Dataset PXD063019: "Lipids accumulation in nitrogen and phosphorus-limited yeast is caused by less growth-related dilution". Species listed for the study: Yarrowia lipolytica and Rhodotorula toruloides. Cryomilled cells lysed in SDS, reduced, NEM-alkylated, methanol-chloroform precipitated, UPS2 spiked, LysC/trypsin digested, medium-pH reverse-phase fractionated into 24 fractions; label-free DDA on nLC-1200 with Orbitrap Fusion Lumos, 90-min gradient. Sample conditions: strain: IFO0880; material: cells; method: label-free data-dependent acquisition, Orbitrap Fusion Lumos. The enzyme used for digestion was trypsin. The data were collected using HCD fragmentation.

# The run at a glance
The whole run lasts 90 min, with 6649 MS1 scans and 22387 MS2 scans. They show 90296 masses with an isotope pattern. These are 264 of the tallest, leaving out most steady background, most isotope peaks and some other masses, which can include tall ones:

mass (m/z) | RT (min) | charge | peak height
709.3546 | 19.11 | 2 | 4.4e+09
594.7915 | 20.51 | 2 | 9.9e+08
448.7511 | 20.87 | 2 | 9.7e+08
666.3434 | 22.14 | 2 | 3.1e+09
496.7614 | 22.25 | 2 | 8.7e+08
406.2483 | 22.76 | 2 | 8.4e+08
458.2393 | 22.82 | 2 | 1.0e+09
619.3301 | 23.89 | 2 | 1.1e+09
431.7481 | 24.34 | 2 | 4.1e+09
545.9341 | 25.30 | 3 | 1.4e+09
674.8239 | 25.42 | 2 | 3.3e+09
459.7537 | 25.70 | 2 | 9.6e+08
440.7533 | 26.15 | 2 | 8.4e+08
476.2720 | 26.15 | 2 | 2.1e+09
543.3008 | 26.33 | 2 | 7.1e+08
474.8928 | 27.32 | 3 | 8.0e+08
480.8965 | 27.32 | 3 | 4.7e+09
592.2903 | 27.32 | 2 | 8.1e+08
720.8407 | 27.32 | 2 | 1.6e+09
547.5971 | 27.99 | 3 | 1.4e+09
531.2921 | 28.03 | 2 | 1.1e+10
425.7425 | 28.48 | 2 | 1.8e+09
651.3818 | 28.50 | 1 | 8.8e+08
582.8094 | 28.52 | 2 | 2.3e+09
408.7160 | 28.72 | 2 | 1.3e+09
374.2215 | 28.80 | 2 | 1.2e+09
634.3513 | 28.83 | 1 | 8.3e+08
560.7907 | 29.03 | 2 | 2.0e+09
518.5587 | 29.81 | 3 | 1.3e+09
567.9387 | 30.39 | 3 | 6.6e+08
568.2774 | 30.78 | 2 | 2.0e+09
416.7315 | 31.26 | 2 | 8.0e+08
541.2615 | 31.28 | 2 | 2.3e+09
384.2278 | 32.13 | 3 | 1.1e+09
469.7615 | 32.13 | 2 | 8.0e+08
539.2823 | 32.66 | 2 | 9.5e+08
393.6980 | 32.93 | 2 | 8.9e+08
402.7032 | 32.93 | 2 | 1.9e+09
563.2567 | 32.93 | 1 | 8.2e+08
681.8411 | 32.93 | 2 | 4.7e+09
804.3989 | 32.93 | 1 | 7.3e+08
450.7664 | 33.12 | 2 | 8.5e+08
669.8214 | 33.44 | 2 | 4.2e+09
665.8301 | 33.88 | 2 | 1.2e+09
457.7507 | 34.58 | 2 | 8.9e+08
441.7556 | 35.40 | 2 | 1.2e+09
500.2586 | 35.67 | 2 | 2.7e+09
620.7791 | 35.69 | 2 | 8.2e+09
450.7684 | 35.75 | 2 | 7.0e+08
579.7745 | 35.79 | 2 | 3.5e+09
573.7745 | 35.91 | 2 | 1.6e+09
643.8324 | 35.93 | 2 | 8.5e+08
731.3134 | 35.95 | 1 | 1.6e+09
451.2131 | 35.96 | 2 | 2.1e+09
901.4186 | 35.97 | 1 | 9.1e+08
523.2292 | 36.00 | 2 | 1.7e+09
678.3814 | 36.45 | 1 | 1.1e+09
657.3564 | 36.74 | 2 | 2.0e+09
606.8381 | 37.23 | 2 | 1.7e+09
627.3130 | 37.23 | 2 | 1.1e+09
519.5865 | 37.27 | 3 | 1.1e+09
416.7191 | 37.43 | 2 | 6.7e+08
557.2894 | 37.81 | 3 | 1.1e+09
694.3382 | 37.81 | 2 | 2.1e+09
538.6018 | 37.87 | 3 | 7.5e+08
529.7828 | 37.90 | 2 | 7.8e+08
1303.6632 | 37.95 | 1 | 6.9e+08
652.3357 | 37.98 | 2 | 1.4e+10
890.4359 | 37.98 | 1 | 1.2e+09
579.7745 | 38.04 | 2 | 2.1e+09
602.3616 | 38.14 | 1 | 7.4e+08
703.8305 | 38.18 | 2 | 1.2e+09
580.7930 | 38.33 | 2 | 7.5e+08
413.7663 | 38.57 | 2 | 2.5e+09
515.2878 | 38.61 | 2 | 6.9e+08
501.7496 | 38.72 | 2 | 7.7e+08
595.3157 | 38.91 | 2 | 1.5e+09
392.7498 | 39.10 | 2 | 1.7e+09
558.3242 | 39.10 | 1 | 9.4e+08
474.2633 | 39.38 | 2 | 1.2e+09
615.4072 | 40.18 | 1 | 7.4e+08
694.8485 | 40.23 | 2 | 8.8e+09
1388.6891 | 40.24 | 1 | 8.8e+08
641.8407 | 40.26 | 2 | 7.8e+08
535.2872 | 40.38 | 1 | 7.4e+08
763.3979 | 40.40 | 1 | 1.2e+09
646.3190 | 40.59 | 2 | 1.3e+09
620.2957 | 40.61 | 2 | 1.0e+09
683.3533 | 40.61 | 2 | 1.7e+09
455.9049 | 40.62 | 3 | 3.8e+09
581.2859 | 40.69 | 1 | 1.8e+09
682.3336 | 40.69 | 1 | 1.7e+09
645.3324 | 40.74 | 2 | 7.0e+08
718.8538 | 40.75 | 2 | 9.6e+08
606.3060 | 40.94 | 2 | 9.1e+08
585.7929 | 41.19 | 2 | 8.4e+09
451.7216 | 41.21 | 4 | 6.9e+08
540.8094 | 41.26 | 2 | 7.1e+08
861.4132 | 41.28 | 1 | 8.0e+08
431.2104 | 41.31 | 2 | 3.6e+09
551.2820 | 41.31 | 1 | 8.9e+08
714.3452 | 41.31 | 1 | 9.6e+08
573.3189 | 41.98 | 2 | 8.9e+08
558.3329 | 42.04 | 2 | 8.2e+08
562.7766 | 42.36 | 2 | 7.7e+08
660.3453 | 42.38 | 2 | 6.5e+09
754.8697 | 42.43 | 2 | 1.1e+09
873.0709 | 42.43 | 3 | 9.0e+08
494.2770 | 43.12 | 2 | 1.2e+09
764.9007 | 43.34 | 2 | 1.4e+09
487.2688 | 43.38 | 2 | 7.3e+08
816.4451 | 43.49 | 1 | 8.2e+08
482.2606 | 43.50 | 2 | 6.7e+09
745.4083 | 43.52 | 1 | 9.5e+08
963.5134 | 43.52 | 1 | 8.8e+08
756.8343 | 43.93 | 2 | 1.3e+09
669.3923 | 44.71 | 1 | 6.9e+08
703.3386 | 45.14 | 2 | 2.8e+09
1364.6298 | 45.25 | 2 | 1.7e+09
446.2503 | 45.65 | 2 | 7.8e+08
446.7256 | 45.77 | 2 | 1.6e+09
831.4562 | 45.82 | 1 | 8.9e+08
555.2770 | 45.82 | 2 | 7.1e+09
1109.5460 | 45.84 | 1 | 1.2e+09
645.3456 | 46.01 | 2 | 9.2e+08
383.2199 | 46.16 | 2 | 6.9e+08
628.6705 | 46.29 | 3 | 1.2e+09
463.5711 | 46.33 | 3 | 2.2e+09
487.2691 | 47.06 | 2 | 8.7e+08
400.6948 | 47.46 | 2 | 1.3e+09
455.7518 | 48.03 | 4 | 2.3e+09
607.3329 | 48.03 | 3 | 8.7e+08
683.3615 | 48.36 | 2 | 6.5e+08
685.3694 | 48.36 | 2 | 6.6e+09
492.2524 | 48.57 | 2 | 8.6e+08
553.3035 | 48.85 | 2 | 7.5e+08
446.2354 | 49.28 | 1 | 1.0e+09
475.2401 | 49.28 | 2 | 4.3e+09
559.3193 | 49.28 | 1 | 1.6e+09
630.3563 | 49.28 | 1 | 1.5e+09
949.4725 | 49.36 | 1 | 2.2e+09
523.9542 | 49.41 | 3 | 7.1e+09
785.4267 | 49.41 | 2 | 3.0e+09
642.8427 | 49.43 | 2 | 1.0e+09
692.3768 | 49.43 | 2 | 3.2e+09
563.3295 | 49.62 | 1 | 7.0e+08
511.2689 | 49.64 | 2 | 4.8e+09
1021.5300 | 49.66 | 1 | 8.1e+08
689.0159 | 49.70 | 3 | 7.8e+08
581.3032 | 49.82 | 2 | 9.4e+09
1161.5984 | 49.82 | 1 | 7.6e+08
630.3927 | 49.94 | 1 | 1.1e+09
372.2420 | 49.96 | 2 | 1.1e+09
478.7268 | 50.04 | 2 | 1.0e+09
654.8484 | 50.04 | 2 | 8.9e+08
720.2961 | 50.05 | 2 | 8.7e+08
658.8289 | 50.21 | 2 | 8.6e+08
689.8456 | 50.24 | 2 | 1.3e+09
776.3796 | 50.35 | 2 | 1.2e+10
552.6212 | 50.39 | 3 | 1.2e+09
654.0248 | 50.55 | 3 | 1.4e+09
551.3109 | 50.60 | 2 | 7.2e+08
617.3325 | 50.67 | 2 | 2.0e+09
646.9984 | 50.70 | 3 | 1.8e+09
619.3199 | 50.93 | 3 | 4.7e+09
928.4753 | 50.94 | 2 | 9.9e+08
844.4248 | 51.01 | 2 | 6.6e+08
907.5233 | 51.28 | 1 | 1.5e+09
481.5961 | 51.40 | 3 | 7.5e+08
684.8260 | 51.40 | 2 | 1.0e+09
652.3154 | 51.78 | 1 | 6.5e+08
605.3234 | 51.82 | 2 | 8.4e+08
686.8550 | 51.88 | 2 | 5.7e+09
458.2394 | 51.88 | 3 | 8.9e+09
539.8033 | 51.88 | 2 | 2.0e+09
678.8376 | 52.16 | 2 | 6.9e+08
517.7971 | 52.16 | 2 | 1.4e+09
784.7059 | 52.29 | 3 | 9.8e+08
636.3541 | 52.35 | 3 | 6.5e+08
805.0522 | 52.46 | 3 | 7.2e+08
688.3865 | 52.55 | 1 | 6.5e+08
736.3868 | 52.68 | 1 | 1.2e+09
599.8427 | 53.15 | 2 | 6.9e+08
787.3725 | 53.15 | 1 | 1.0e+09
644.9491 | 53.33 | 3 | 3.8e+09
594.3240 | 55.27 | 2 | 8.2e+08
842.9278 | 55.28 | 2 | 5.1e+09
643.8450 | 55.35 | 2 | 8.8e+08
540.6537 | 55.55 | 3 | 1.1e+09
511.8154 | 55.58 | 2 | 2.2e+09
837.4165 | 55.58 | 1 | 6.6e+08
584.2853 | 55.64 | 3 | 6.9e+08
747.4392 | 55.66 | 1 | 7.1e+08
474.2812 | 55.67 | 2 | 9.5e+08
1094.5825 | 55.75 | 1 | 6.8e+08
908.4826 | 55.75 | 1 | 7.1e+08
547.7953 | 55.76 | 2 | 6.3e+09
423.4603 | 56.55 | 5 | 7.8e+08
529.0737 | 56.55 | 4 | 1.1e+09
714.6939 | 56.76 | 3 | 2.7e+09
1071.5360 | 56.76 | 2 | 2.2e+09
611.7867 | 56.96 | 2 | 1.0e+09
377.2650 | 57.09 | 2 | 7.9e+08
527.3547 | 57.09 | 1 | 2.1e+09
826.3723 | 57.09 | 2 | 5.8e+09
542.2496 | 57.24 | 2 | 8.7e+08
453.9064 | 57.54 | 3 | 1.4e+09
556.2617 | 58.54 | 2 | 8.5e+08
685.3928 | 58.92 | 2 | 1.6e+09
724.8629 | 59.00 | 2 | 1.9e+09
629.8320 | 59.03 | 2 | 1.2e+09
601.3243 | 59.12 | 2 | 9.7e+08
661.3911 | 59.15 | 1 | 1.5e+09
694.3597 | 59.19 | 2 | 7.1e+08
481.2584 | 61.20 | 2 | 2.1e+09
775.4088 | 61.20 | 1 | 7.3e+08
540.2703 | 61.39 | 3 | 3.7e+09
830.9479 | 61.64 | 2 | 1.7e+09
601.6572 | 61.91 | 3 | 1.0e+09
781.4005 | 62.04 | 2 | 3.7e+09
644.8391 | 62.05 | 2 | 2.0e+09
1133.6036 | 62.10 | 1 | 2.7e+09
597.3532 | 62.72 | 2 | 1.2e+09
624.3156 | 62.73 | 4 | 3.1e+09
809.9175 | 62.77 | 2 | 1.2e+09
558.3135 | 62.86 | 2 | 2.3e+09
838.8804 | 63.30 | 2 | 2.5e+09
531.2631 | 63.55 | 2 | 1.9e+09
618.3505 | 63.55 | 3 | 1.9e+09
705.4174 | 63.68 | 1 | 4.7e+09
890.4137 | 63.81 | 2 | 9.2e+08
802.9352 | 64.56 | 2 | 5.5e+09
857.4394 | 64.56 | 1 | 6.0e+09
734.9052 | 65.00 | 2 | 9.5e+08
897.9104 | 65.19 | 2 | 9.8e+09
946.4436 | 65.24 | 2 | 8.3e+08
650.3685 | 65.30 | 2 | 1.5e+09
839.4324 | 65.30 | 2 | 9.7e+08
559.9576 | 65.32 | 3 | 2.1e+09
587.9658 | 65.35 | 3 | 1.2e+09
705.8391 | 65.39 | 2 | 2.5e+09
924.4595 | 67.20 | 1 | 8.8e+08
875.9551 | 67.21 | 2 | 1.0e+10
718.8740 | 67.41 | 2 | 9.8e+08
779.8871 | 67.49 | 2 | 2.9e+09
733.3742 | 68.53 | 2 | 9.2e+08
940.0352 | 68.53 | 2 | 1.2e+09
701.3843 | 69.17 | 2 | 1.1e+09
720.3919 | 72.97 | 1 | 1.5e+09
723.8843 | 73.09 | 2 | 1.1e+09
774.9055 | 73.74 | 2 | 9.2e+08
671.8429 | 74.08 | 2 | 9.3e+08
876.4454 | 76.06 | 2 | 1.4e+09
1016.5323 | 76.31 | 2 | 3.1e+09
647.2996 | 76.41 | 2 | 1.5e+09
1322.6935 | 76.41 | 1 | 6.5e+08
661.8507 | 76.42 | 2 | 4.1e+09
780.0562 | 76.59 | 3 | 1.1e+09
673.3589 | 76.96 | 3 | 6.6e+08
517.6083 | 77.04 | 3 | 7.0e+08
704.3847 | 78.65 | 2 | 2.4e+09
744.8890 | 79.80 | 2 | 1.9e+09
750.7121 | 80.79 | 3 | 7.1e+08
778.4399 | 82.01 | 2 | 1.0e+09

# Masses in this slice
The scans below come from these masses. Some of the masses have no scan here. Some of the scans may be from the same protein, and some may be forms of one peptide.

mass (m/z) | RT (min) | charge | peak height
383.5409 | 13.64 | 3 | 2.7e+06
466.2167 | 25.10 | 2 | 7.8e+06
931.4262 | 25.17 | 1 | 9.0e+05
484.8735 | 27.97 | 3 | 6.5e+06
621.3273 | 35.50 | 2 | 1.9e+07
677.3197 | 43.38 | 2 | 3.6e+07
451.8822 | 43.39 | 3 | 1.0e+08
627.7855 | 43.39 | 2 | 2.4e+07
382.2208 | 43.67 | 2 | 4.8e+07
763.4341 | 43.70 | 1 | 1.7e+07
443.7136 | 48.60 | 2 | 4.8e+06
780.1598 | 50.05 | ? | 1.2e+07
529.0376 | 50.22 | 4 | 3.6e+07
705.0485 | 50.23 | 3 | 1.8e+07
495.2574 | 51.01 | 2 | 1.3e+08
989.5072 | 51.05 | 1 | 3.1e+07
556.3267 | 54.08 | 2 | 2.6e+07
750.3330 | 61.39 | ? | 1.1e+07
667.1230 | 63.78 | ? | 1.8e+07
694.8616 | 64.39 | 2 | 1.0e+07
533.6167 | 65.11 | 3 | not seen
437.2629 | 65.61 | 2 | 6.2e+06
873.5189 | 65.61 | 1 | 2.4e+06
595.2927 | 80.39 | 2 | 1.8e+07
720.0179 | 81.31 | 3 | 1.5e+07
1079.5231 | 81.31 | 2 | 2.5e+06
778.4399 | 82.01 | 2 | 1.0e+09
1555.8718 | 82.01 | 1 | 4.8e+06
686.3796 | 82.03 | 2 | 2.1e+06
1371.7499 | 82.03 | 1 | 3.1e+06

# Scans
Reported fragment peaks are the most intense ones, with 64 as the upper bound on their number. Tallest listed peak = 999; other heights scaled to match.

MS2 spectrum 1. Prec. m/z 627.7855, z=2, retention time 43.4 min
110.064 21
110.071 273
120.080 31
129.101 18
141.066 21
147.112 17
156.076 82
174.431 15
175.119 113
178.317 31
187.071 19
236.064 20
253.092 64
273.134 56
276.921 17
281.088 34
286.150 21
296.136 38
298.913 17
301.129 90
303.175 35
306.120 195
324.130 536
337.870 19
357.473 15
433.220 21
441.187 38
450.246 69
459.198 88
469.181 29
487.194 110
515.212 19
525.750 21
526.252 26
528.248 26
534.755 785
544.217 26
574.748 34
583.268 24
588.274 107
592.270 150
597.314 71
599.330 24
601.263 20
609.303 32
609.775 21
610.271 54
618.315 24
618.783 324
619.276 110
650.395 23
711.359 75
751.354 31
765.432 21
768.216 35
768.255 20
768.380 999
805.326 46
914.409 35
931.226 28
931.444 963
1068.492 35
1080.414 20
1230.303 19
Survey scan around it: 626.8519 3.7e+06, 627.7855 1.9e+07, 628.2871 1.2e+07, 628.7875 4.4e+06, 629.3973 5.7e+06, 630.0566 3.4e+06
Interpreted peaks:
  175.119 y_1
  303.175 y_2
  450.246 y_3
  597.314 y_4
  711.359 y_5
  768.380 y_6
  931.444 y_7
  1068.492 y_8
  534.755 y_8²⁺
  592.270 y_9²⁺
  187.071 b_2
  324.130 b_3
  487.194 b_4
  544.217 b_5
  805.326 b_7
  286.150 y_2-NH3
  433.220 y_3-NH3
  751.354 y_6-NH3
  914.409 y_7-NH3
  583.268 y_9-H2O²⁺
  306.120 b_3-H2O
  469.181 b_4-H2O
  296.136 a_3
  459.198 a_4
  618.783 precursor-H2O²⁺
  619.276 precursor-NH3²⁺
  253.092 internal DH
  273.134 internal HY-CO
  301.129 internal HY
  110.071 Imm-H
  120.080 Imm-F
Candidates, best first:
1. ADHYGNFFQR: 0.99
Protein: Protein transporter SEC24 (FGENESH: predicted gene_9.105, A0A0K3CIY3)

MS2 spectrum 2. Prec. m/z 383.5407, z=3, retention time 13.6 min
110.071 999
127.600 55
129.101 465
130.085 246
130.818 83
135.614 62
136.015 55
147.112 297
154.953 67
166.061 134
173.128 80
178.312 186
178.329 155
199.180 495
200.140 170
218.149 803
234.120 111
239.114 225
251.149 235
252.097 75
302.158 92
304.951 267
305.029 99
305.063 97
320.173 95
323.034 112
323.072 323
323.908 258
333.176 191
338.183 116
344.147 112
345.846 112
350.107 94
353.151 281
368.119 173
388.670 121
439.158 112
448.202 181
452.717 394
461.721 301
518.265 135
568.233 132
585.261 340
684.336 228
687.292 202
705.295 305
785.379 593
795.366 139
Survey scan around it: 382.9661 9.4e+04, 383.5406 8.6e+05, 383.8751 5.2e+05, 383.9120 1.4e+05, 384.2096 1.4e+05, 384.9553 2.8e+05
Interpreted peaks:
  147.112 y_1
  218.149 y_2
  333.176 y_3
  448.202 y_4
  585.261 y_5
  785.379 y_7
  461.721 y_8²⁺
  518.265 y_9²⁺
  345.846 y_9³⁺
  129.101 y_1-H2O
  130.085 y_1-NH3
  200.140 y_2-H2O
  568.233 y_5-NH3
  452.717 y_8-H2O²⁺
  199.180 a_2
  239.114 internal HT
  251.149 internal IH
  320.173 internal HTV-H2O
  338.183 internal HTV
  368.119 internal HDD
  439.158 internal HDDA
  110.071 Imm-H
Candidates, best first:
1. IIHTVHDDAK: 0.99
Protein: Proteasome subunit alpha type (RHTO0S_04e07844g, A0A061AR97)

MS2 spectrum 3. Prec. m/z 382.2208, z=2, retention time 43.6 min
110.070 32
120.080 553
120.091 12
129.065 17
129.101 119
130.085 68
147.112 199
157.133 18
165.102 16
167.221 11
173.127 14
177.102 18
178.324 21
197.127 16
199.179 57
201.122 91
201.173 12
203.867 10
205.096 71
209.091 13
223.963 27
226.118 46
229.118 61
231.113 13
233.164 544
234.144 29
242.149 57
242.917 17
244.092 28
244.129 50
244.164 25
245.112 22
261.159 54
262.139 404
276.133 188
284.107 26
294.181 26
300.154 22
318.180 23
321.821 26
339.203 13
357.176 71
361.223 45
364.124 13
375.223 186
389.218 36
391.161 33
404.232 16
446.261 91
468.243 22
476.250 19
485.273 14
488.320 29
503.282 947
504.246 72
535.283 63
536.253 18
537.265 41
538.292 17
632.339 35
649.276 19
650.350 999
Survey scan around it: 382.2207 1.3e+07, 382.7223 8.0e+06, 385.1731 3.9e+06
Interpreted peaks:
  147.112 y_1
  262.139 y_2
  375.223 y_3
  446.261 y_4
  503.282 y_5
  650.350 y_6
  261.159 b_2
  318.180 b_3
  389.218 b_4
  129.101 y_1-H2O
  130.085 y_1-NH3
  244.129 y_2-H2O
  245.112 y_2-NH3
  485.273 y_5-H2O
  632.339 y_6-H2O
  233.164 a_2
  361.223 a_4
  129.065 internal GA
  177.102 internal FG-CO
  201.122 internal LD-CO
  205.096 internal FG
  229.118 internal LD
  242.149 internal GAL
  276.133 internal FGA
  300.154 internal ALD
  357.176 internal GALD
  120.080 Imm-F
Candidates, best first:
1. IFGALDK: 0.99
Protein: aspartate kinase (RHTO0S_10e05798g, A0A061B704)

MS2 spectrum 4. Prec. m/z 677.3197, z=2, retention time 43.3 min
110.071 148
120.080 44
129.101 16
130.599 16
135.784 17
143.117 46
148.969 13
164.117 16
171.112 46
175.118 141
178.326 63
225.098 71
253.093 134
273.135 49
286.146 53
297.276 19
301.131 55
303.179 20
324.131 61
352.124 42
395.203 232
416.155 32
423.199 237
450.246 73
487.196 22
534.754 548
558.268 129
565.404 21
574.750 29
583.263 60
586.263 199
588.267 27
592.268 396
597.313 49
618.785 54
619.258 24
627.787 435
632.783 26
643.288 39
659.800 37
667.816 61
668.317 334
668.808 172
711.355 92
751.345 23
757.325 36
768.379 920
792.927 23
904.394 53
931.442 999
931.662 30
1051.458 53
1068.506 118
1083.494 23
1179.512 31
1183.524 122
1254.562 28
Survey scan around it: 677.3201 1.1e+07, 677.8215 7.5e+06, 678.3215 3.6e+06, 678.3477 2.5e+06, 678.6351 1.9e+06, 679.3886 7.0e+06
Compared with scan 1, the neutral mass is about 99.07 Da heavier. The two peak together, so the shorter may have broken off the longer in the ion source. The peaks in common include scan 1's y_3, y_4, y_5, y_6, y_7, y_8, y_8²⁺ and y_9²⁺. Moved by the same mass: that scan's b_3 to 423.199 (b_4 here), b_4 to 586.263 (b_5 here), b_5 to 643.288 (b_6 here), b_7 to 904.394 (b_8 here).
Interpreted peaks:
  175.118 y_1
  303.179 y_2
  450.246 y_3
  597.313 y_4
  711.355 y_5
  768.379 y_6
  931.442 y_7
  1068.506 y_8
  534.754 y_8²⁺
  1183.524 y_9
  592.268 y_9²⁺
  1254.562 y_10
  627.787 y_10²⁺
  171.112 b_2
  423.199 b_4
  586.263 b_5
  643.288 b_6
  757.325 b_7
  904.394 b_8
  1051.458 b_9
  1179.512 b_10
  286.146 y_2-NH3
  751.345 y_6-NH3
  583.263 y_9-H2O²⁺
  618.785 y_10-H2O²⁺
  143.117 a_2
  395.203 a_4
  558.268 a_5
  668.317 precursor-H2O²⁺
  668.808 precursor-NH3²⁺
  225.098 internal DH-CO
  253.093 internal DH
  273.135 internal HY-CO
  301.131 internal HY
  324.131 internal ADH
  416.155 internal DHY
  487.196 internal ADHY
  110.071 Imm-H
  120.080 Imm-F
Candidates, best first:
1. VADHYGNFFQR: 0.99
Protein: Protein transporter SEC24 (FGENESH: predicted gene_9.105, A0A0K3CIY3)

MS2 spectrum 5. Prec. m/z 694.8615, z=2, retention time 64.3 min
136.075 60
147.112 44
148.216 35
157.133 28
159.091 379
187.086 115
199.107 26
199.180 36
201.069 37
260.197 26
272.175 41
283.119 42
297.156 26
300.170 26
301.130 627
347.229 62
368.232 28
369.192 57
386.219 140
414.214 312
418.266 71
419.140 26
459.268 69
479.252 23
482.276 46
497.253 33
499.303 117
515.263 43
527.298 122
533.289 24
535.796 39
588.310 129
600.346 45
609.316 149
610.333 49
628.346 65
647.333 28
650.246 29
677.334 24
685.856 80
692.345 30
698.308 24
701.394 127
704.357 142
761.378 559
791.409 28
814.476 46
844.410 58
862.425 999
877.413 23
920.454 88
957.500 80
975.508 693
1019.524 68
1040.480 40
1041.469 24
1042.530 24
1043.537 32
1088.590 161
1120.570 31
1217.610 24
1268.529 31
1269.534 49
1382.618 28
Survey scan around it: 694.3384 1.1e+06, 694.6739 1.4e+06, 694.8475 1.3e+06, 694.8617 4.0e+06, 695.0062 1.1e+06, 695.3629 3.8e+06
Interpreted peaks:
  147.112 y_1
  260.197 y_2
  347.229 y_3
  418.266 y_4
  533.289 y_5
  647.333 y_6
  704.357 y_7
  761.378 y_8
  862.425 y_9
  975.508 y_10
  1088.590 y_11
  301.130 b_3
  414.214 b_4
  527.298 b_5
  628.346 b_6
  844.410 y_9-H2O
  957.500 y_10-H2O
  479.252 y_10-H2O²⁺
  535.796 y_11-H2O²⁺
  283.119 b_3-H2O
  610.333 b_6-H2O
  386.219 a_4
  499.303 a_5
  600.346 a_6
  685.856 precursor-H2O²⁺
  272.175 internal WL-CO
  300.170 internal WL
  159.091 Imm-W
Candidates, best first:
1. GGWLLTGGNDASLK: 0.99
Protein: BY PROTMAP: gi|647400532|emb|CDR46091.1| RHTO0S12e00210g1_1 [Rhodosporidium toruloides] (FGENESH: predicted gene_14.264, A0A0K3CPF1)

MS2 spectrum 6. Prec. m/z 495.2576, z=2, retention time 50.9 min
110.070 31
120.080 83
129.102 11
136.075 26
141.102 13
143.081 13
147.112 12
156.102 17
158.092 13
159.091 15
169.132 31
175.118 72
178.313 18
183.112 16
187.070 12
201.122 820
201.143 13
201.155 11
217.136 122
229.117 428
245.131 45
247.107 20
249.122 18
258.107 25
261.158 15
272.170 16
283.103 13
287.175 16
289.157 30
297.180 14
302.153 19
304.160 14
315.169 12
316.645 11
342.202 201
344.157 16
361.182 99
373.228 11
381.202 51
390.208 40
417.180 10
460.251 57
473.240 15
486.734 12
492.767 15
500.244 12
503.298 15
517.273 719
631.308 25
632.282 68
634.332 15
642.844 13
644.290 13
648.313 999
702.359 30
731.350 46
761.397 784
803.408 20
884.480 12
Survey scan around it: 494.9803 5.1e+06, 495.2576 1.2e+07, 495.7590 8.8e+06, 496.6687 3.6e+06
Interpreted peaks:
  175.118 y_1
  304.160 y_2
  361.182 y_3
  460.251 y_4
  517.273 y_5
  648.313 y_6
  761.397 y_7
  381.202 y_7²⁺
  229.117 b_2
  342.202 b_3
  473.240 b_4
  158.092 y_1-NH3
  344.157 y_3-NH3
  500.244 y_5-NH3
  201.122 a_2
  187.070 internal GE
  217.136 internal IM-CO
  245.131 internal IM
  302.153 internal IMG
Candidates, best first:
1. DIIMGVGER: 0.99
Protein: aspartate kinase (RHTO0S_10e05798g, A0A061B704)

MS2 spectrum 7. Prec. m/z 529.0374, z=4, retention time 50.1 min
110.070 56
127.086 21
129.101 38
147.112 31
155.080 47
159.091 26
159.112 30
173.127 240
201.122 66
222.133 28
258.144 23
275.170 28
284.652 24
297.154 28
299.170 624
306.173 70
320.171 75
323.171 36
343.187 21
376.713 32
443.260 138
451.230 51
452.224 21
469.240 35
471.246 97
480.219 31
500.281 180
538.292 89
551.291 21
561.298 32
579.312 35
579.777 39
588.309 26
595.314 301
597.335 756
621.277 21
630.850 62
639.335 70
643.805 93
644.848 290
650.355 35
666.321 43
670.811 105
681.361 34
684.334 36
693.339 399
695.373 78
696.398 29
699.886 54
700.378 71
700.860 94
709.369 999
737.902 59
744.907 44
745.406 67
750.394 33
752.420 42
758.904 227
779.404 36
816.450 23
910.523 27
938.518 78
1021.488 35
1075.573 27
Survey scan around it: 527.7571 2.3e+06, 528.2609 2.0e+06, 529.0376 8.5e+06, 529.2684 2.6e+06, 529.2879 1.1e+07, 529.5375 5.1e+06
Interpreted peaks:
  147.112 y_1
  275.170 y_2
  443.260 y_4
  222.133 y_4²⁺
  500.281 y_5
  597.335 y_6
  299.170 y_6²⁺
  696.398 y_7
  588.309 y_11²⁺
  681.361 y_13²⁺
  737.902 y_14²⁺
  343.187 b_2
  471.246 b_3
  284.652 b_4²⁺
  639.335 b_5
  320.171 b_5²⁺
  752.420 b_6
  376.713 b_6²⁺
  938.518 b_8
  1075.573 b_9
  538.292 b_9²⁺
  595.314 b_10²⁺
  644.848 b_11²⁺
  709.369 b_12²⁺
  758.904 b_13²⁺
  129.101 y_1-H2O
  258.144 y_2-NH3
  700.860 b_12-NH3²⁺
  750.394 b_13-NH3²⁺
  910.523 a_8
  127.086 internal PG-CO
  155.080 internal PG
  173.127 internal LS-CO
  201.122 internal LS
  297.154 internal QPA
  323.171 internal PGPA
  451.230 internal PGPAQ
  480.219 internal HNVE
  110.070 Imm-H
  159.091 Imm-W
Candidates, best first:
1. WRQPALSVHNVEVPGPAQK: 0.99
Protein: BY PROTMAP: gi|647400532|emb|CDR46091.1| RHTO0S12e00210g1_1 [Rhodosporidium toruloides] (FGENESH: predicted gene_14.264, A0A0K3CPF1)

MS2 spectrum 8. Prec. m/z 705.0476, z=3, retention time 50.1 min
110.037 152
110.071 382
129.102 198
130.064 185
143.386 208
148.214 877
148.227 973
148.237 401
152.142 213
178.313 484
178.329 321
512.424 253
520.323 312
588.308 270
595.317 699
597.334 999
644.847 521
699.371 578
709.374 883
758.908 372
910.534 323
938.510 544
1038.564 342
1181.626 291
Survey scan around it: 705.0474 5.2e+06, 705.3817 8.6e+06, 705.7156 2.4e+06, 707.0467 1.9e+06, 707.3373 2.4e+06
Same neutral mass as scan 7, at another charge and at about the same time. Shared peaks include that scan's b_8, b_10²⁺, b_11²⁺, b_12²⁺, b_13²⁺, y_6 and y_11²⁺.
Interpreted peaks:
  597.334 y_6
  1038.564 y_10
  588.308 y_11²⁺
  938.510 b_8
  595.317 b_10²⁺
  644.847 b_11²⁺
  709.374 b_12²⁺
  758.908 b_13²⁺
  129.102 y_1-H2O
  699.371 precursor-NH3³⁺
  110.071 Imm-H
Candidates, best first:
1. WRQPALSVHNVEVPGPAQK: 0.90
Protein: BY PROTMAP: gi|647400532|emb|CDR46091.1| RHTO0S12e00210g1_1 [Rhodosporidium toruloides] (FGENESH: predicted gene_14.264, A0A0K3CPF1)

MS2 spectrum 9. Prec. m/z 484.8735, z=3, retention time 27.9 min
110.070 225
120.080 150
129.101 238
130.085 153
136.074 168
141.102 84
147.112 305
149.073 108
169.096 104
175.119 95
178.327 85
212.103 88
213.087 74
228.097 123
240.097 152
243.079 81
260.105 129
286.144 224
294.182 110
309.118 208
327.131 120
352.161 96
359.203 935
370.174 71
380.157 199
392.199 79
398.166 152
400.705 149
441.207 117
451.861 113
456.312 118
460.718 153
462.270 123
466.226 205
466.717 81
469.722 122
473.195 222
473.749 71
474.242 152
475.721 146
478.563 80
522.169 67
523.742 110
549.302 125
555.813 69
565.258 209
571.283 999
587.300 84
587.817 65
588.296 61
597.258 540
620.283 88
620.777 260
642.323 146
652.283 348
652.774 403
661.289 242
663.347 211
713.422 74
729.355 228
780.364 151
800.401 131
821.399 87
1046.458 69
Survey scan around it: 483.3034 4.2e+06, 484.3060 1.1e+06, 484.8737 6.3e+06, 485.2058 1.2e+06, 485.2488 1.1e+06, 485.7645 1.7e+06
Interpreted peaks:
  147.112 y_1
  294.182 y_2
  462.270 y_4
  549.302 y_5
  663.347 y_6
  800.401 y_7
  400.705 y_7²⁺
  466.226 y_8²⁺
  1046.458 y_9
  523.742 y_9²⁺
  597.258 y_10²⁺
  661.289 y_11²⁺
  260.105 b_2
  522.169 b_4
  129.101 y_1-H2O
  130.085 y_1-NH3
  392.199 y_7-NH3²⁺
  565.258 y_10-CH4SO²⁺
  652.283 y_11-H2O²⁺
  652.774 y_11-NH3²⁺
  243.079 b_2-NH3
  370.174 internal NSPA
  110.070 Imm-H
  120.080 Imm-F
Candidates, best first:
1. MQM(+15.99)DMHNSPAFK: 0.99
Protein: Fe2OG dioxygenase domain-containing protein (AAT19DRAFT_14068, A0A2T0AAR1)

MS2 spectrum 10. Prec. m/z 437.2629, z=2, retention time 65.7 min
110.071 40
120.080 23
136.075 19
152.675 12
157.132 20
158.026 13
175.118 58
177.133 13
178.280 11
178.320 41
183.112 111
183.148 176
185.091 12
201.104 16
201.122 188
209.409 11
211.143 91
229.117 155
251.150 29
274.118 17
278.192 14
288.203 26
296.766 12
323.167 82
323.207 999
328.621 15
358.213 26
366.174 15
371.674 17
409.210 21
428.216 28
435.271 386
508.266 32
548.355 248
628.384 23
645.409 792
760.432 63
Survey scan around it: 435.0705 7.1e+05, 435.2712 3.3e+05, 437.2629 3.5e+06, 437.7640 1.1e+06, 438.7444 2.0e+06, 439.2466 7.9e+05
Interpreted peaks:
  175.118 y_1
  288.203 y_2
  435.271 y_3
  548.355 y_4
  645.409 y_5
  323.207 y_5²⁺
  760.432 y_6
  229.117 b_2
  628.384 y_5-NH3
  201.122 a_2
  183.148 internal PL-CO
  211.143 internal PL
  358.213 internal PLF
  120.080 Imm-F
Candidates, best first:
1. LDPLFIR: 0.99
Protein: BY PROTMAP: gi|647400532|emb|CDR46091.1| RHTO0S12e00210g1_1 [Rhodosporidium toruloides] (FGENESH: predicted gene_14.264, A0A0K3CPF1)

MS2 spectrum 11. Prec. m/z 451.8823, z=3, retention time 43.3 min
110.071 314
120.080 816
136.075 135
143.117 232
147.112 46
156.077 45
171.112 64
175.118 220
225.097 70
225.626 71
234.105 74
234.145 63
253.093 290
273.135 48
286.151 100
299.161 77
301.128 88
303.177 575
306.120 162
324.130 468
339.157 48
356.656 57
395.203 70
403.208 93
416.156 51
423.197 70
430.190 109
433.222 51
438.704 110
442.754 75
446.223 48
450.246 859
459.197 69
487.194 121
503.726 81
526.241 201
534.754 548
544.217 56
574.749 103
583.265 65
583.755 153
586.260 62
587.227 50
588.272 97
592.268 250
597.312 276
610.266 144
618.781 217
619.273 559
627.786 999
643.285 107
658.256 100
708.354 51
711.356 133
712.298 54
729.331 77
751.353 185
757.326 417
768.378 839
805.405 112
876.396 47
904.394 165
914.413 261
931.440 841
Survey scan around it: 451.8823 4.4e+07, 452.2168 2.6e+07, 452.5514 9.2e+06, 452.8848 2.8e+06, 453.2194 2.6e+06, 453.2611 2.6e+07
Same neutral mass as scan 4, in a different charge state and at about the same time. The peaks in common include that scan's y_3, y_4, y_5, y_6, y_7, y_8²⁺, y_9²⁺ and y_10²⁺.
Interpreted peaks:
  175.118 y_1
  303.177 y_2
  450.246 y_3
  225.626 y_3²⁺
  597.312 y_4
  299.161 y_4²⁺
  711.356 y_5
  768.378 y_6
  931.440 y_7
  534.754 y_8²⁺
  592.268 y_9²⁺
  627.786 y_10²⁺
  171.112 b_2
  423.197 b_4
  586.260 b_5
  643.285 b_6
  757.326 b_7
  904.394 b_8
  526.241 b_9²⁺
  286.151 y_2-NH3
  433.222 y_3-NH3
  751.353 y_6-NH3
  914.413 y_7-NH3
  583.265 y_9-H2O²⁺
  583.755 y_9-NH3²⁺
  618.781 y_10-H2O²⁺
  619.273 y_10-NH3²⁺
  143.117 a_2
  395.203 a_4
  729.331 a_7
  876.396 a_8
  225.097 internal DH-CO
  253.093 internal DH
  273.135 internal HY-CO
  301.128 internal HY
  324.130 internal ADH
  416.156 internal DHY
  487.194 internal ADHY
  110.071 Imm-H
  120.080 Imm-F
  136.075 Imm-Y
Candidates, best first:
1. VADHYGNFFQR: 0.99
Protein: Protein transporter SEC24 (FGENESH: predicted gene_9.105, A0A0K3CIY3)

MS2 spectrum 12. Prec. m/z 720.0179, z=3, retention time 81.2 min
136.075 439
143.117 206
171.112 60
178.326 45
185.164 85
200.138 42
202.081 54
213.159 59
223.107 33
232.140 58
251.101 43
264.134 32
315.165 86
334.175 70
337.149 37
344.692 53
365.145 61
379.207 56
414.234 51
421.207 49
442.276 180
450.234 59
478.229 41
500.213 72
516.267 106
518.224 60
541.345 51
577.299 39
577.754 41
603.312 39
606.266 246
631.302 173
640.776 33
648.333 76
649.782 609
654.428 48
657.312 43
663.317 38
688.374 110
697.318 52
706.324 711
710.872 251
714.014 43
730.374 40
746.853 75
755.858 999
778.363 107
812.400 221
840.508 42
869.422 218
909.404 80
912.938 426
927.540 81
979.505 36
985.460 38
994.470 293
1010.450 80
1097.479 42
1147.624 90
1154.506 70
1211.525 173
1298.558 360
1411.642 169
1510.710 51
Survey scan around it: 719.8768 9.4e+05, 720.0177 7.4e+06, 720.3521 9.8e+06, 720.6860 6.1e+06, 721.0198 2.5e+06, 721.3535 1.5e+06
Interpreted peaks:
  232.140 y_2
  379.207 y_3
  516.267 y_4
  778.363 y_6
  909.404 y_7
  1010.450 y_8
  1097.479 y_9
  1154.506 y_10
  577.754 y_10²⁺
  1211.525 y_11
  606.266 y_11²⁺
  1298.558 y_12
  649.782 y_12²⁺
  1411.642 y_13
  706.324 y_13²⁺
  1510.710 y_14
  755.858 y_14²⁺
  812.400 y_15²⁺
  869.422 y_16²⁺
  912.938 y_17²⁺
  994.470 y_18²⁺
  663.317 y_18³⁺
  171.112 b_2
  334.175 b_3
  421.207 b_4
  648.333 b_6
  640.776 y_12-H2O²⁺
  697.318 y_13-H2O²⁺
  746.853 y_14-H2O²⁺
  985.460 y_18-H2O²⁺
  518.224 b_5-NH3
  730.374 b_7-NH3
  143.117 a_2
  714.014 precursor-H2O³⁺
  185.164 internal IV-CO
  202.081 internal SN
  213.159 internal IV
  223.107 internal YS-CO
  251.101 internal YS
  315.165 internal SNI
  365.145 internal YSN
  414.234 internal SNIV
  478.229 internal LYSN
  136.075 Imm-Y
Candidates, best first:
1. GLYSNIVLSGGSTMFDHFGR: 0.99
Protein: Actin binding protein (AAT19DRAFT_15764, A0A2T0A4S3)

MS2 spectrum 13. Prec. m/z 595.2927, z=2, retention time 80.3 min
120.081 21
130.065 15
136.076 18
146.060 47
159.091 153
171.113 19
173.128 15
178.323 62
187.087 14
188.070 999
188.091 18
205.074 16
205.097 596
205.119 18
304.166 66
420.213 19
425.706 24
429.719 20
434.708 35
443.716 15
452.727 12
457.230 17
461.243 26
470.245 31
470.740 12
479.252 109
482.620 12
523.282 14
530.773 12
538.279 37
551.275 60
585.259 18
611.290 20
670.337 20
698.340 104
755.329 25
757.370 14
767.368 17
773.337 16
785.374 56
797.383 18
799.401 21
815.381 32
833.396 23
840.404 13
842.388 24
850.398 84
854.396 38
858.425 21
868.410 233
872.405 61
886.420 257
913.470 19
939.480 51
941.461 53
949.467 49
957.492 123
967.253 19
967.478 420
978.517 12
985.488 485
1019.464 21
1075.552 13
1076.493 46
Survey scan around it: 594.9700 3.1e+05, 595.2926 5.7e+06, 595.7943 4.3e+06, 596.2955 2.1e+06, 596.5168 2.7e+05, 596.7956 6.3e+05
Interpreted peaks:
  205.097 y_1
  304.166 y_2
  833.396 y_7
  1019.464 y_8
  1076.493 y_9
  171.113 b_2
  551.275 b_5
  698.340 b_6
  785.374 b_7
  886.420 b_8
  443.716 b_8²⁺
  985.488 b_9
  187.087 y_1-H2O
  815.381 y_7-H2O
  767.368 b_7-H2O
  868.410 b_8-H2O
  434.708 b_8-H2O²⁺
  967.478 b_9-H2O
  858.425 a_8
  957.492 a_9
  120.081 Imm-F
  159.091 Imm-W
Candidates, best first:
1. LGWGHFSTVW: 0.99
Protein: non-specific serine/threonine protein kinase (RHTO0S_10e04412g, A0A061B5H8)

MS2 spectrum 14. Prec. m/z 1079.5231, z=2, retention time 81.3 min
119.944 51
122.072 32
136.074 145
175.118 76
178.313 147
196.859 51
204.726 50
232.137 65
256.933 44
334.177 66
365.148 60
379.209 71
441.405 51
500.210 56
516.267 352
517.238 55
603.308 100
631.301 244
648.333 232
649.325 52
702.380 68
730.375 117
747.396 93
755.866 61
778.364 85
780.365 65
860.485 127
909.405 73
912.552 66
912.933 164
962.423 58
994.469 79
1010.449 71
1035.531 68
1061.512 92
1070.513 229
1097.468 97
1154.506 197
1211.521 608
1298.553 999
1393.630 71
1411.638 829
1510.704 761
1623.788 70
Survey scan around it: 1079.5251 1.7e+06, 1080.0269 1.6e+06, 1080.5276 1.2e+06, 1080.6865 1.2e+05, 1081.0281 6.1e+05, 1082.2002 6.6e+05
Same neutral mass as scan 12, in a different charge state and at about the same time. Shared peaks include scan 12's y_10, y_11, y_12, y_13, y_14, y_14²⁺, y_17²⁺ and y_18²⁺.
Interpreted peaks:
  175.118 y_1
  232.137 y_2
  379.209 y_3
  516.267 y_4
  631.301 y_5
  778.364 y_6
  909.405 y_7
  1010.449 y_8
  1097.468 y_9
  1154.506 y_10
  1211.521 y_11
  1298.553 y_12
  1411.638 y_13
  1510.704 y_14
  755.866 y_14²⁺
  1623.788 y_15
  912.933 y_17²⁺
  994.469 y_18²⁺
  334.177 b_3
  648.333 b_6
  747.396 b_7
  860.485 b_8
  1393.630 y_13-H2O
  517.238 b_5-H2O
  730.375 b_7-NH3
  1070.513 precursor-H2O²⁺
  136.074 Imm-Y
Candidates, best first:
1. GLYSNIVLSGGSTMFDHFGR: 0.99
Protein: Actin binding protein (AAT19DRAFT_15764, A0A2T0A4S3)

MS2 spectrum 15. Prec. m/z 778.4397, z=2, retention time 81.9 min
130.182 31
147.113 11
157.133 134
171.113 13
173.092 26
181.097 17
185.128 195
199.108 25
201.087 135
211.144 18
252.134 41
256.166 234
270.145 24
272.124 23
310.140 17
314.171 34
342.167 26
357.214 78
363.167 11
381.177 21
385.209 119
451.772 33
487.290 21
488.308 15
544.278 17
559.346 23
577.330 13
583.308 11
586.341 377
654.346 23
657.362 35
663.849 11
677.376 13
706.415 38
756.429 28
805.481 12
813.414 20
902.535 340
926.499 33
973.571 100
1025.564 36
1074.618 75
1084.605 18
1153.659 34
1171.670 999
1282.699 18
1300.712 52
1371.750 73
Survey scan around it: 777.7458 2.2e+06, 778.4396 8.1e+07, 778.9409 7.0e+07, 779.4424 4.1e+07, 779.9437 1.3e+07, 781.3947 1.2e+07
Interpreted peaks:
  147.113 y_1
  488.308 y_4
  559.346 y_5
  706.415 y_6
  805.481 y_7
  902.535 y_8
  451.772 y_8²⁺
  973.571 y_9
  487.290 y_9²⁺
  1074.618 y_10
  1171.670 y_11
  586.341 y_11²⁺
  1300.712 y_12
  1371.750 y_13
  185.128 b_2
  256.166 b_3
  385.209 b_4
  583.308 b_6
  654.346 b_7
  1153.659 y_11-H2O
  577.330 y_11-H2O²⁺
  1282.699 y_12-H2O
  677.376 y_13-H2O²⁺
  157.133 a_2
  357.214 a_4
  171.113 internal PT-CO
  173.092 internal TA
  181.097 internal PT-H2O
  199.108 internal PT
  201.087 internal AE
  252.134 internal PTA-H2O
  270.145 internal PTA
  314.171 internal LAE
  544.278 internal PVFAE
  657.362 internal PVFAEL
Candidates, best first:
1. ALAEPTAPVFAELVK: 0.99
Protein: Probable electron transfer flavoprotein subunit alpha (RHTO0S_09e00166g, A0A061BB11)

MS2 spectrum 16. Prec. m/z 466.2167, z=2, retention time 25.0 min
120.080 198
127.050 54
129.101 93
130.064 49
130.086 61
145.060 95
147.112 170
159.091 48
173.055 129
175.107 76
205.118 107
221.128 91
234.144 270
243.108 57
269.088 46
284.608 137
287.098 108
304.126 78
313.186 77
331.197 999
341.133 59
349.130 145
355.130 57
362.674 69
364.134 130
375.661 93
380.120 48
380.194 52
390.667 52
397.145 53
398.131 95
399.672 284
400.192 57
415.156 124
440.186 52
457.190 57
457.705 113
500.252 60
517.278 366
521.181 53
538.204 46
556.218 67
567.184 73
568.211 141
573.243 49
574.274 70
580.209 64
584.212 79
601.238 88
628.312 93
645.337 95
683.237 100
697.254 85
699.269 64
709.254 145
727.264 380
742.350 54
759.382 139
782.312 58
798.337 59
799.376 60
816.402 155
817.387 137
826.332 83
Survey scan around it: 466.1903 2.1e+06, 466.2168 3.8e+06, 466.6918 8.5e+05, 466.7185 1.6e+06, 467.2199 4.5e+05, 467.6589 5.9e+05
Interpreted peaks:
  147.112 y_1
  234.144 y_2
  331.197 y_3
  517.278 y_4
  645.337 y_5
  759.382 y_6
  380.194 y_6²⁺
  816.402 y_7
  173.055 b_2
  287.098 b_3
  415.156 b_4
  601.238 b_5
  129.101 y_1-H2O
  130.086 y_1-NH3
  313.186 y_3-H2O
  500.252 y_4-NH3
  628.312 y_5-NH3
  742.350 y_6-NH3
  799.376 y_7-NH3
  400.192 y_7-NH3²⁺
  269.088 b_3-H2O
  397.145 b_4-H2O
  398.131 b_4-NH3
  584.212 b_5-NH3
  145.060 a_2
  573.243 a_5
  457.705 precursor-NH3²⁺
  243.108 internal NQ
  159.091 Imm-W
Candidates, best first:
1. N(+0.98)GNQWPSK: 0.95
Protein: Fe2OG dioxygenase domain-containing protein (AAT19DRAFT_14068, A0A2T0AAR1)

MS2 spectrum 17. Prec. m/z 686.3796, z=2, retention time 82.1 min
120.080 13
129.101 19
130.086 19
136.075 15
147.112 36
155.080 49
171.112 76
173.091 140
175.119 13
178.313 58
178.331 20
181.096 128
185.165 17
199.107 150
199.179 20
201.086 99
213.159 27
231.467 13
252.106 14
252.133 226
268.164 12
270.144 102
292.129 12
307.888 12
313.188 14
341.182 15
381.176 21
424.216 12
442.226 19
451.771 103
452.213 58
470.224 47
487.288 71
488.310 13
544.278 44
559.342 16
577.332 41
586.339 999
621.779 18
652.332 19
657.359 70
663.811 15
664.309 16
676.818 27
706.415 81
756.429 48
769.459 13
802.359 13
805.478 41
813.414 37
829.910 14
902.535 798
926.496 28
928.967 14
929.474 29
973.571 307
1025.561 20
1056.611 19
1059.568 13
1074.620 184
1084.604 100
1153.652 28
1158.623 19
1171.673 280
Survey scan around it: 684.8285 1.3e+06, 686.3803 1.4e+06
Against scan 15, this peptide measures about 184.12 Da lighter. The two peak together, so the shorter may have broken off the longer in the ion source. Recurring here: that scan's y_7, y_8, y_8²⁺, y_9, y_9²⁺, y_10, y_11 and y_11²⁺. Moved by the same mass: that scan's b_4 to 201.086 (b_2 here), b_7 to 470.224 (b_5 here).
Interpreted peaks:
  147.112 y_1
  488.310 y_4
  559.342 y_5
  706.415 y_6
  805.478 y_7
  902.535 y_8
  451.771 y_8²⁺
  973.571 y_9
  487.288 y_9²⁺
  1074.620 y_10
  1171.673 y_11
  586.339 y_11²⁺
  201.086 b_2
  470.224 b_5
  813.414 b_8
  129.101 y_1-H2O
  130.086 y_1-NH3
  1056.611 y_10-H2O
  1153.652 y_11-H2O
  577.332 y_11-H2O²⁺
  381.176 b_4-H2O
  452.213 b_5-H2O
  173.091 a_2
  270.144 a_3
  442.226 a_5
  171.112 internal PT-CO
  181.096 internal PT-H2O
  185.165 internal LV-CO
  199.107 internal PT
  213.159 internal LV
  268.164 internal APV
  544.278 internal PVFAE
  657.359 internal PVFAEL
  120.080 Imm-F
Candidates, best first:
1. AEPTAPVFAELVK: 0.99
Protein: Probable electron transfer flavoprotein subunit alpha (RHTO0S_09e00166g, A0A061BB11)

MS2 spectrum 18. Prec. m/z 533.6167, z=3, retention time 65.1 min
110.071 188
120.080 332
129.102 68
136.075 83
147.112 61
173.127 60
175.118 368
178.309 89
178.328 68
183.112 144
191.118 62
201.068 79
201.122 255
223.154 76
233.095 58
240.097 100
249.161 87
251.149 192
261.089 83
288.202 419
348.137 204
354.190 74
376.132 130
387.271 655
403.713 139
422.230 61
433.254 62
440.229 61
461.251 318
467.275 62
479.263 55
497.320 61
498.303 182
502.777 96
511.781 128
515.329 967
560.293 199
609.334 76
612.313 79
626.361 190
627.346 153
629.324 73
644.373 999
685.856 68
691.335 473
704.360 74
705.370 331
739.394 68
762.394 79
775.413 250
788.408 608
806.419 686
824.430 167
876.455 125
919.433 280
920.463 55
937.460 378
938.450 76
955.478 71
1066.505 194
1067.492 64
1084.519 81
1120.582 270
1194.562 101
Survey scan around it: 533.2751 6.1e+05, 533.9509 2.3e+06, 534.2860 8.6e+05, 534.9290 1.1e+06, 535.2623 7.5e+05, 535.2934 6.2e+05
Interpreted peaks:
  175.118 y_1
  288.202 y_2
  387.271 y_3
  515.329 y_4
  644.373 y_5
  775.413 y_6
  876.455 y_7
  1120.582 y_9
  629.324 y_10²⁺
  479.263 b_4
  824.430 b_7
  955.478 b_8
  1084.519 b_9
  497.320 y_4-H2O
  498.303 y_4-NH3
  626.361 y_5-H2O
  627.346 y_5-NH3
  461.251 b_4-H2O
  705.370 b_6-H2O
  806.419 b_7-H2O
  403.713 b_7-H2O²⁺
  937.460 b_8-H2O
  1066.505 b_9-H2O
  1194.562 b_10-H2O
  201.122 a_2
  223.154 internal IH-CO
  233.095 internal TM
  251.149 internal IH
  261.089 internal ME
  110.071 Imm-H
  120.080 Imm-F
Candidates, best first:
1. EVIHPFTMEQVIR: 0.99
Protein: aspartate kinase (RHTO0S_10e05798g, A0A061B704)

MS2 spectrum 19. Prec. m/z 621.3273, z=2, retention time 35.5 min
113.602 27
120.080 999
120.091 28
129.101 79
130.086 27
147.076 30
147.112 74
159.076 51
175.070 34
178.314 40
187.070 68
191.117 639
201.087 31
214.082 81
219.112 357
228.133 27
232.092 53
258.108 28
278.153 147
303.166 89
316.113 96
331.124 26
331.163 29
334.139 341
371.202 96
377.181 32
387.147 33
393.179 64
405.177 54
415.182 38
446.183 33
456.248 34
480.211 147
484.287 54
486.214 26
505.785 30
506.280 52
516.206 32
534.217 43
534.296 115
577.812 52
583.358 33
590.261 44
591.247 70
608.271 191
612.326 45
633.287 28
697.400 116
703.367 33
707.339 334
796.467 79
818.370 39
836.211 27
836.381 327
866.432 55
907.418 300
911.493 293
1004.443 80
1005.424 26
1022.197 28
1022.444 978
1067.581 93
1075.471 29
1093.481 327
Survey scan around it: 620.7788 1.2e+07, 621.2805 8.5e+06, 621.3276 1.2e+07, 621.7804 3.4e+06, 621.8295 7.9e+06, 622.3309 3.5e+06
Interpreted peaks:
  147.112 y_1
  371.202 y_3
  484.287 y_4
  583.358 y_5
  697.400 y_6
  796.467 y_7
  911.493 y_8
  456.248 y_8²⁺
  505.785 y_9²⁺
  1067.581 y_10
  534.296 y_10²⁺
  577.812 y_11²⁺
  175.070 b_2
  232.092 b_3
  331.163 b_4
  446.183 b_5
  129.101 y_1-H2O
  130.086 y_1-NH3
  214.082 b_3-H2O
  147.076 a_2
  303.166 a_4
  612.326 precursor-H2O²⁺
Candidates, best first:
1. SSGVDVNVISHK: 0.99
Protein: Actin binding protein (AAT19DRAFT_15764, A0A2T0A4S3)
Probably mixed in: FADAEVQSDMK, 2+, precursor 620.78. Ions: b_2 219.112, y_2 278.153, b_3 334.139, y_3 393.179, b_4 405.177, y_4 480.211, b_5 534.217, y_5 608.271, b_6 633.287, y_6 707.339, y_7 836.381, y_8 907.418, y_9 1022.444, y_10 1093.481

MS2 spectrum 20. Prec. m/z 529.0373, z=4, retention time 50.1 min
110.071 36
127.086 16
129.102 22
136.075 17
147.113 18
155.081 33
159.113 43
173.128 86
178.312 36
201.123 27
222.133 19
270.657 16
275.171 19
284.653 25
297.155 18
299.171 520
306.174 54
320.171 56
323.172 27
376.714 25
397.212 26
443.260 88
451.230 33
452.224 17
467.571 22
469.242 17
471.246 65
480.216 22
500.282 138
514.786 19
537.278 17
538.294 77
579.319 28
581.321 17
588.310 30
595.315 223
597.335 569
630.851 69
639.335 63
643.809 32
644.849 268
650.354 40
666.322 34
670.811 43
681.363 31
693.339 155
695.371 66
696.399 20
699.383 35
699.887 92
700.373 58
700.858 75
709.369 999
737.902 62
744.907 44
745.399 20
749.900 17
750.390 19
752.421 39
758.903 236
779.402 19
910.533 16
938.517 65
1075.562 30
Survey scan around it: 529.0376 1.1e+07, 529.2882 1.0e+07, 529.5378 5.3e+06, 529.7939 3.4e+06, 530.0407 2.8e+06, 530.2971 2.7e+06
The same precursor as scan 7 and at about the same time. Recurring here: that scan's y_4²⁺, y_5, y_6, y_6²⁺, y_7, y_11²⁺, y_13²⁺ and y_14²⁺.
Interpreted peaks:
  147.113 y_1
  275.171 y_2
  443.260 y_4
  222.133 y_4²⁺
  500.282 y_5
  597.335 y_6
  299.171 y_6²⁺
  696.399 y_7
  588.310 y_11²⁺
  681.363 y_13²⁺
  737.902 y_14²⁺
  471.246 b_3
  284.653 b_4²⁺
  639.335 b_5
  320.171 b_5²⁺
  752.421 b_6
  376.714 b_6²⁺
  938.517 b_8
  538.294 b_9²⁺
  595.315 b_10²⁺
  397.212 b_10³⁺
  644.849 b_11²⁺
  709.369 b_12²⁺
  758.903 b_13²⁺
  129.102 y_1-H2O
  700.858 b_12-NH3²⁺
  749.900 b_13-H2O²⁺
  750.390 b_13-NH3²⁺
  127.086 internal PG-CO
  155.081 internal PG
  173.128 internal LS-CO
  201.123 internal LS
  297.155 internal QPA
  323.172 internal PGPA
  451.230 internal PGPAQ
  480.216 internal HNVE
  110.071 Imm-H
Candidates, best first:
1. WRQPALSVHNVEVPGPAQK: 0.99
Protein: BY PROTMAP: gi|647400532|emb|CDR46091.1| RHTO0S12e00210g1_1 [Rhodosporidium toruloides] (FGENESH: predicted gene_14.264, A0A0K3CPF1)

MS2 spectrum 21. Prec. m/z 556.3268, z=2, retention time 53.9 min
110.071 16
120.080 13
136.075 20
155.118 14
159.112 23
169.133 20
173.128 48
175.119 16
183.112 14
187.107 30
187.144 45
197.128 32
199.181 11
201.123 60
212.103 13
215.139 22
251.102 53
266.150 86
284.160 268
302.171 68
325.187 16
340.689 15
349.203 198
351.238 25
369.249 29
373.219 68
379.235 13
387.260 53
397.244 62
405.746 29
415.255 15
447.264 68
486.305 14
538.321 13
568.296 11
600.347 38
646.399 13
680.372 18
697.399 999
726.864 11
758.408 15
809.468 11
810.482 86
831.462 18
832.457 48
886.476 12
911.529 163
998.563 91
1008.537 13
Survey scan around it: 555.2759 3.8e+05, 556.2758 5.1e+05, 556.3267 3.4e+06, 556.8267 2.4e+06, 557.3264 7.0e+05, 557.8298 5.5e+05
Interpreted peaks:
  175.119 y_1
  373.219 y_3
  486.305 y_4
  600.347 y_5
  697.399 y_6
  349.203 y_6²⁺
  810.482 y_7
  405.746 y_7²⁺
  911.529 y_8
  998.563 y_9
  201.123 b_2
  302.171 b_3
  415.255 b_4
  680.372 y_6-NH3
  340.689 y_6-NH3²⁺
  447.264 y_8-H2O²⁺
  183.112 b_2-H2O
  284.160 b_3-H2O
  397.244 b_4-H2O
  173.128 a_2
  387.260 a_4
  187.144 internal TL-CO
  197.128 internal TL-H2O
  212.103 internal PN
  215.139 internal TL
  325.187 internal LPN
Candidates, best first:
1. LSTLPNLPTR: 0.99
Protein: Protein transporter SEC24 (FGENESH: predicted gene_9.105, A0A0K3CIY3)

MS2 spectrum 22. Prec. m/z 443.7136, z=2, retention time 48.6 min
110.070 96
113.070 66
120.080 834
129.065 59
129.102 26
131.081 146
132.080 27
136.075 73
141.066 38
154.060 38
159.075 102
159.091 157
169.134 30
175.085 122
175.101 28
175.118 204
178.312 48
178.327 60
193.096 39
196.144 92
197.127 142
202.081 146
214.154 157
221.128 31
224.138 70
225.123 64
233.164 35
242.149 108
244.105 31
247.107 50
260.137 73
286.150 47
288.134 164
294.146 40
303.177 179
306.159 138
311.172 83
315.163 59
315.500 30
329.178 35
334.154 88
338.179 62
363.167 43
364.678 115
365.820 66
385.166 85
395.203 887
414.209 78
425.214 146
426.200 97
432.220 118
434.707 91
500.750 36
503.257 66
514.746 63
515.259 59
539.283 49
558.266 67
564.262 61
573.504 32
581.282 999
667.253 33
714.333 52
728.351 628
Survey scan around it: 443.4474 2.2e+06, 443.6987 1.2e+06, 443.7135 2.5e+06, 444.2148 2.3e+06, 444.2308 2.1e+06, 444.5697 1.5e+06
Interpreted peaks:
  175.118 y_1
  338.179 y_2
  395.203 y_3
  581.282 y_4
  728.351 y_5
  364.678 y_5²⁺
  159.075 b_2
  564.262 y_4-NH3
  141.066 b_2-H2O
  288.134 b_3-H2O
  131.081 a_2
  434.707 precursor-H2O²⁺
  244.105 internal WG
  306.159 internal FW-CO
  334.154 internal FW
  120.080 Imm-F
  136.075 Imm-Y
  159.091 Imm-W
Candidates, best first:
1. GTFWGYR: 0.98
Protein: Proteasome subunit alpha type (RHTO0S_04e07844g, A0A061AR97)

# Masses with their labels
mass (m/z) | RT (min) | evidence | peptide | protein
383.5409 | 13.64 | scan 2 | IIHTVHDDAK | Proteasome subunit alpha type (A0A061AR97)
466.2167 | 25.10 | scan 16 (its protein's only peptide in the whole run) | N(+0.98)GNQWPSK | Fe2OG dioxygenase domain-containing protein (A0A2T0AAR1) (rests on one peptide)
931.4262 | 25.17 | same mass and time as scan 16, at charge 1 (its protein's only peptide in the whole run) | N(+0.98)GNQWPSK | Fe2OG dioxygenase domain-containing protein (A0A2T0AAR1) (rests on one peptide)
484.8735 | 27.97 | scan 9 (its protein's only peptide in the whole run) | MQM(+15.99)DMHNSPAFK | Fe2OG dioxygenase domain-containing protein (A0A2T0AAR1) (rests on one peptide)
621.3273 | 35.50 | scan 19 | SSGVDVNVISHK | Actin binding protein (A0A2T0A4S3)
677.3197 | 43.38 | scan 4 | VADHYGNFFQR | Protein transporter SEC24 (A0A0K3CIY3)
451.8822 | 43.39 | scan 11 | VADHYGNFFQR | Protein transporter SEC24 (A0A0K3CIY3)
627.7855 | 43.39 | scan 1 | ADHYGNFFQR | Protein transporter SEC24 (A0A0K3CIY3)
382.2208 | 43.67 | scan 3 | IFGALDK | aspartate kinase (A0A061B704)
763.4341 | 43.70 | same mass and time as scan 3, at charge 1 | IFGALDK | aspartate kinase (A0A061B704)
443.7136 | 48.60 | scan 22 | GTFWGYR | Proteasome subunit alpha type (A0A061AR97)
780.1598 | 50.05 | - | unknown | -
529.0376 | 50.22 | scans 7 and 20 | WRQPALSVHNVEVPGPAQK | BY PROTMAP: gi|647400532|emb|CDR46091.1| RHTO0S12e00210g1_1 [Rhodosporidium toruloides] (A0A0K3CPF1)
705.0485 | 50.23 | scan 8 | WRQPALSVHNVEVPGPAQK | BY PROTMAP: gi|647400532|emb|CDR46091.1| RHTO0S12e00210g1_1 [Rhodosporidium toruloides] (A0A0K3CPF1)
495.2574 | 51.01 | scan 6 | DIIMGVGER | aspartate kinase (A0A061B704)
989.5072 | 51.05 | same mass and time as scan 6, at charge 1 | DIIMGVGER | aspartate kinase (A0A061B704)
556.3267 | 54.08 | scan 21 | LSTLPNLPTR | Protein transporter SEC24 (A0A0K3CIY3)
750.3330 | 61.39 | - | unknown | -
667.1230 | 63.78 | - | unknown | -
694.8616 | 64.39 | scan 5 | GGWLLTGGNDASLK | BY PROTMAP: gi|647400532|emb|CDR46091.1| RHTO0S12e00210g1_1 [Rhodosporidium toruloides] (A0A0K3CPF1)
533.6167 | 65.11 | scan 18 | EVIHPFTMEQVIR | aspartate kinase (A0A061B704)
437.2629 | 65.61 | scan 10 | LDPLFIR | BY PROTMAP: gi|647400532|emb|CDR46091.1| RHTO0S12e00210g1_1 [Rhodosporidium toruloides] (A0A0K3CPF1)
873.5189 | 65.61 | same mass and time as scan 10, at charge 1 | LDPLFIR | BY PROTMAP: gi|647400532|emb|CDR46091.1| RHTO0S12e00210g1_1 [Rhodosporidium toruloides] (A0A0K3CPF1)
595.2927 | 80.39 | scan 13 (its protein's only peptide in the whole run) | LGWGHFSTVW | non-specific serine/threonine protein kinase (A0A061B5H8) (rests on one peptide)
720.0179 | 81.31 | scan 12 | GLYSNIVLSGGSTMFDHFGR | Actin binding protein (A0A2T0A4S3)
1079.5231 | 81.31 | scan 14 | GLYSNIVLSGGSTMFDHFGR | Actin binding protein (A0A2T0A4S3)
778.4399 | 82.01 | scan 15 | ALAEPTAPVFAELVK | Probable electron transfer flavoprotein subunit alpha (A0A061BB11)
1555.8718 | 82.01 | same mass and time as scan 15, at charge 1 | ALAEPTAPVFAELVK | Probable electron transfer flavoprotein subunit alpha (A0A061BB11)
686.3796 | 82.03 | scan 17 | AEPTAPVFAELVK | Probable electron transfer flavoprotein subunit alpha (A0A061BB11)
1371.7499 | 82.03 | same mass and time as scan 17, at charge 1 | AEPTAPVFAELVK | Probable electron transfer flavoprotein subunit alpha (A0A061BB11)

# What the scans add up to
- Scans 1, 4, 11 and 21: 3 peptides of Protein transporter SEC24 (FGENESH: predicted gene_9.105, A0A0K3CIY3). These scans cover residues 679-689 and 941-950 of its 1034 residues.
- Scans 2 and 22: 2 peptides of Proteasome subunit alpha type (RHTO0S_04e07844g, A0A061AR97). These scans cover residues 171-177 and 212-221 of its 267 residues.
- Scans 3, 6 and 18: 3 peptides of aspartate kinase (RHTO0S_10e05798g, A0A061B704). These scans cover residues 199-207, 357-369 and 461-467 of its 586 residues.
- Scans 5, 7, 8, 10 and 20: 3 peptides of BY PROTMAP: gi|647400532|emb|CDR46091.1| RHTO0S12e00210g1_1 [Rhodosporidium toruloides] (FGENESH: predicted gene_14.264, A0A0K3CPF1). These scans cover residues 538-551, 866-884 and 962-968 of its 1030 residues.
- Scans 9 and 16: 2 peptides of Fe2OG dioxygenase domain-containing protein (AAT19DRAFT_14068, A0A2T0AAR1). These scans cover residues 190-201 and 238-245 of its 433 residues.
- Scans 12, 14 and 19: 2 peptides of Actin binding protein (AAT19DRAFT_15764, A0A2T0A4S3). These scans cover residues 330-349 and 376-387 of its 435 residues.
- Scans 15 and 17: 2 peptides of Probable electron transfer flavoprotein subunit alpha (RHTO0S_09e00166g, A0A061BB11). These scans cover residues 95-109 of its 345 residues.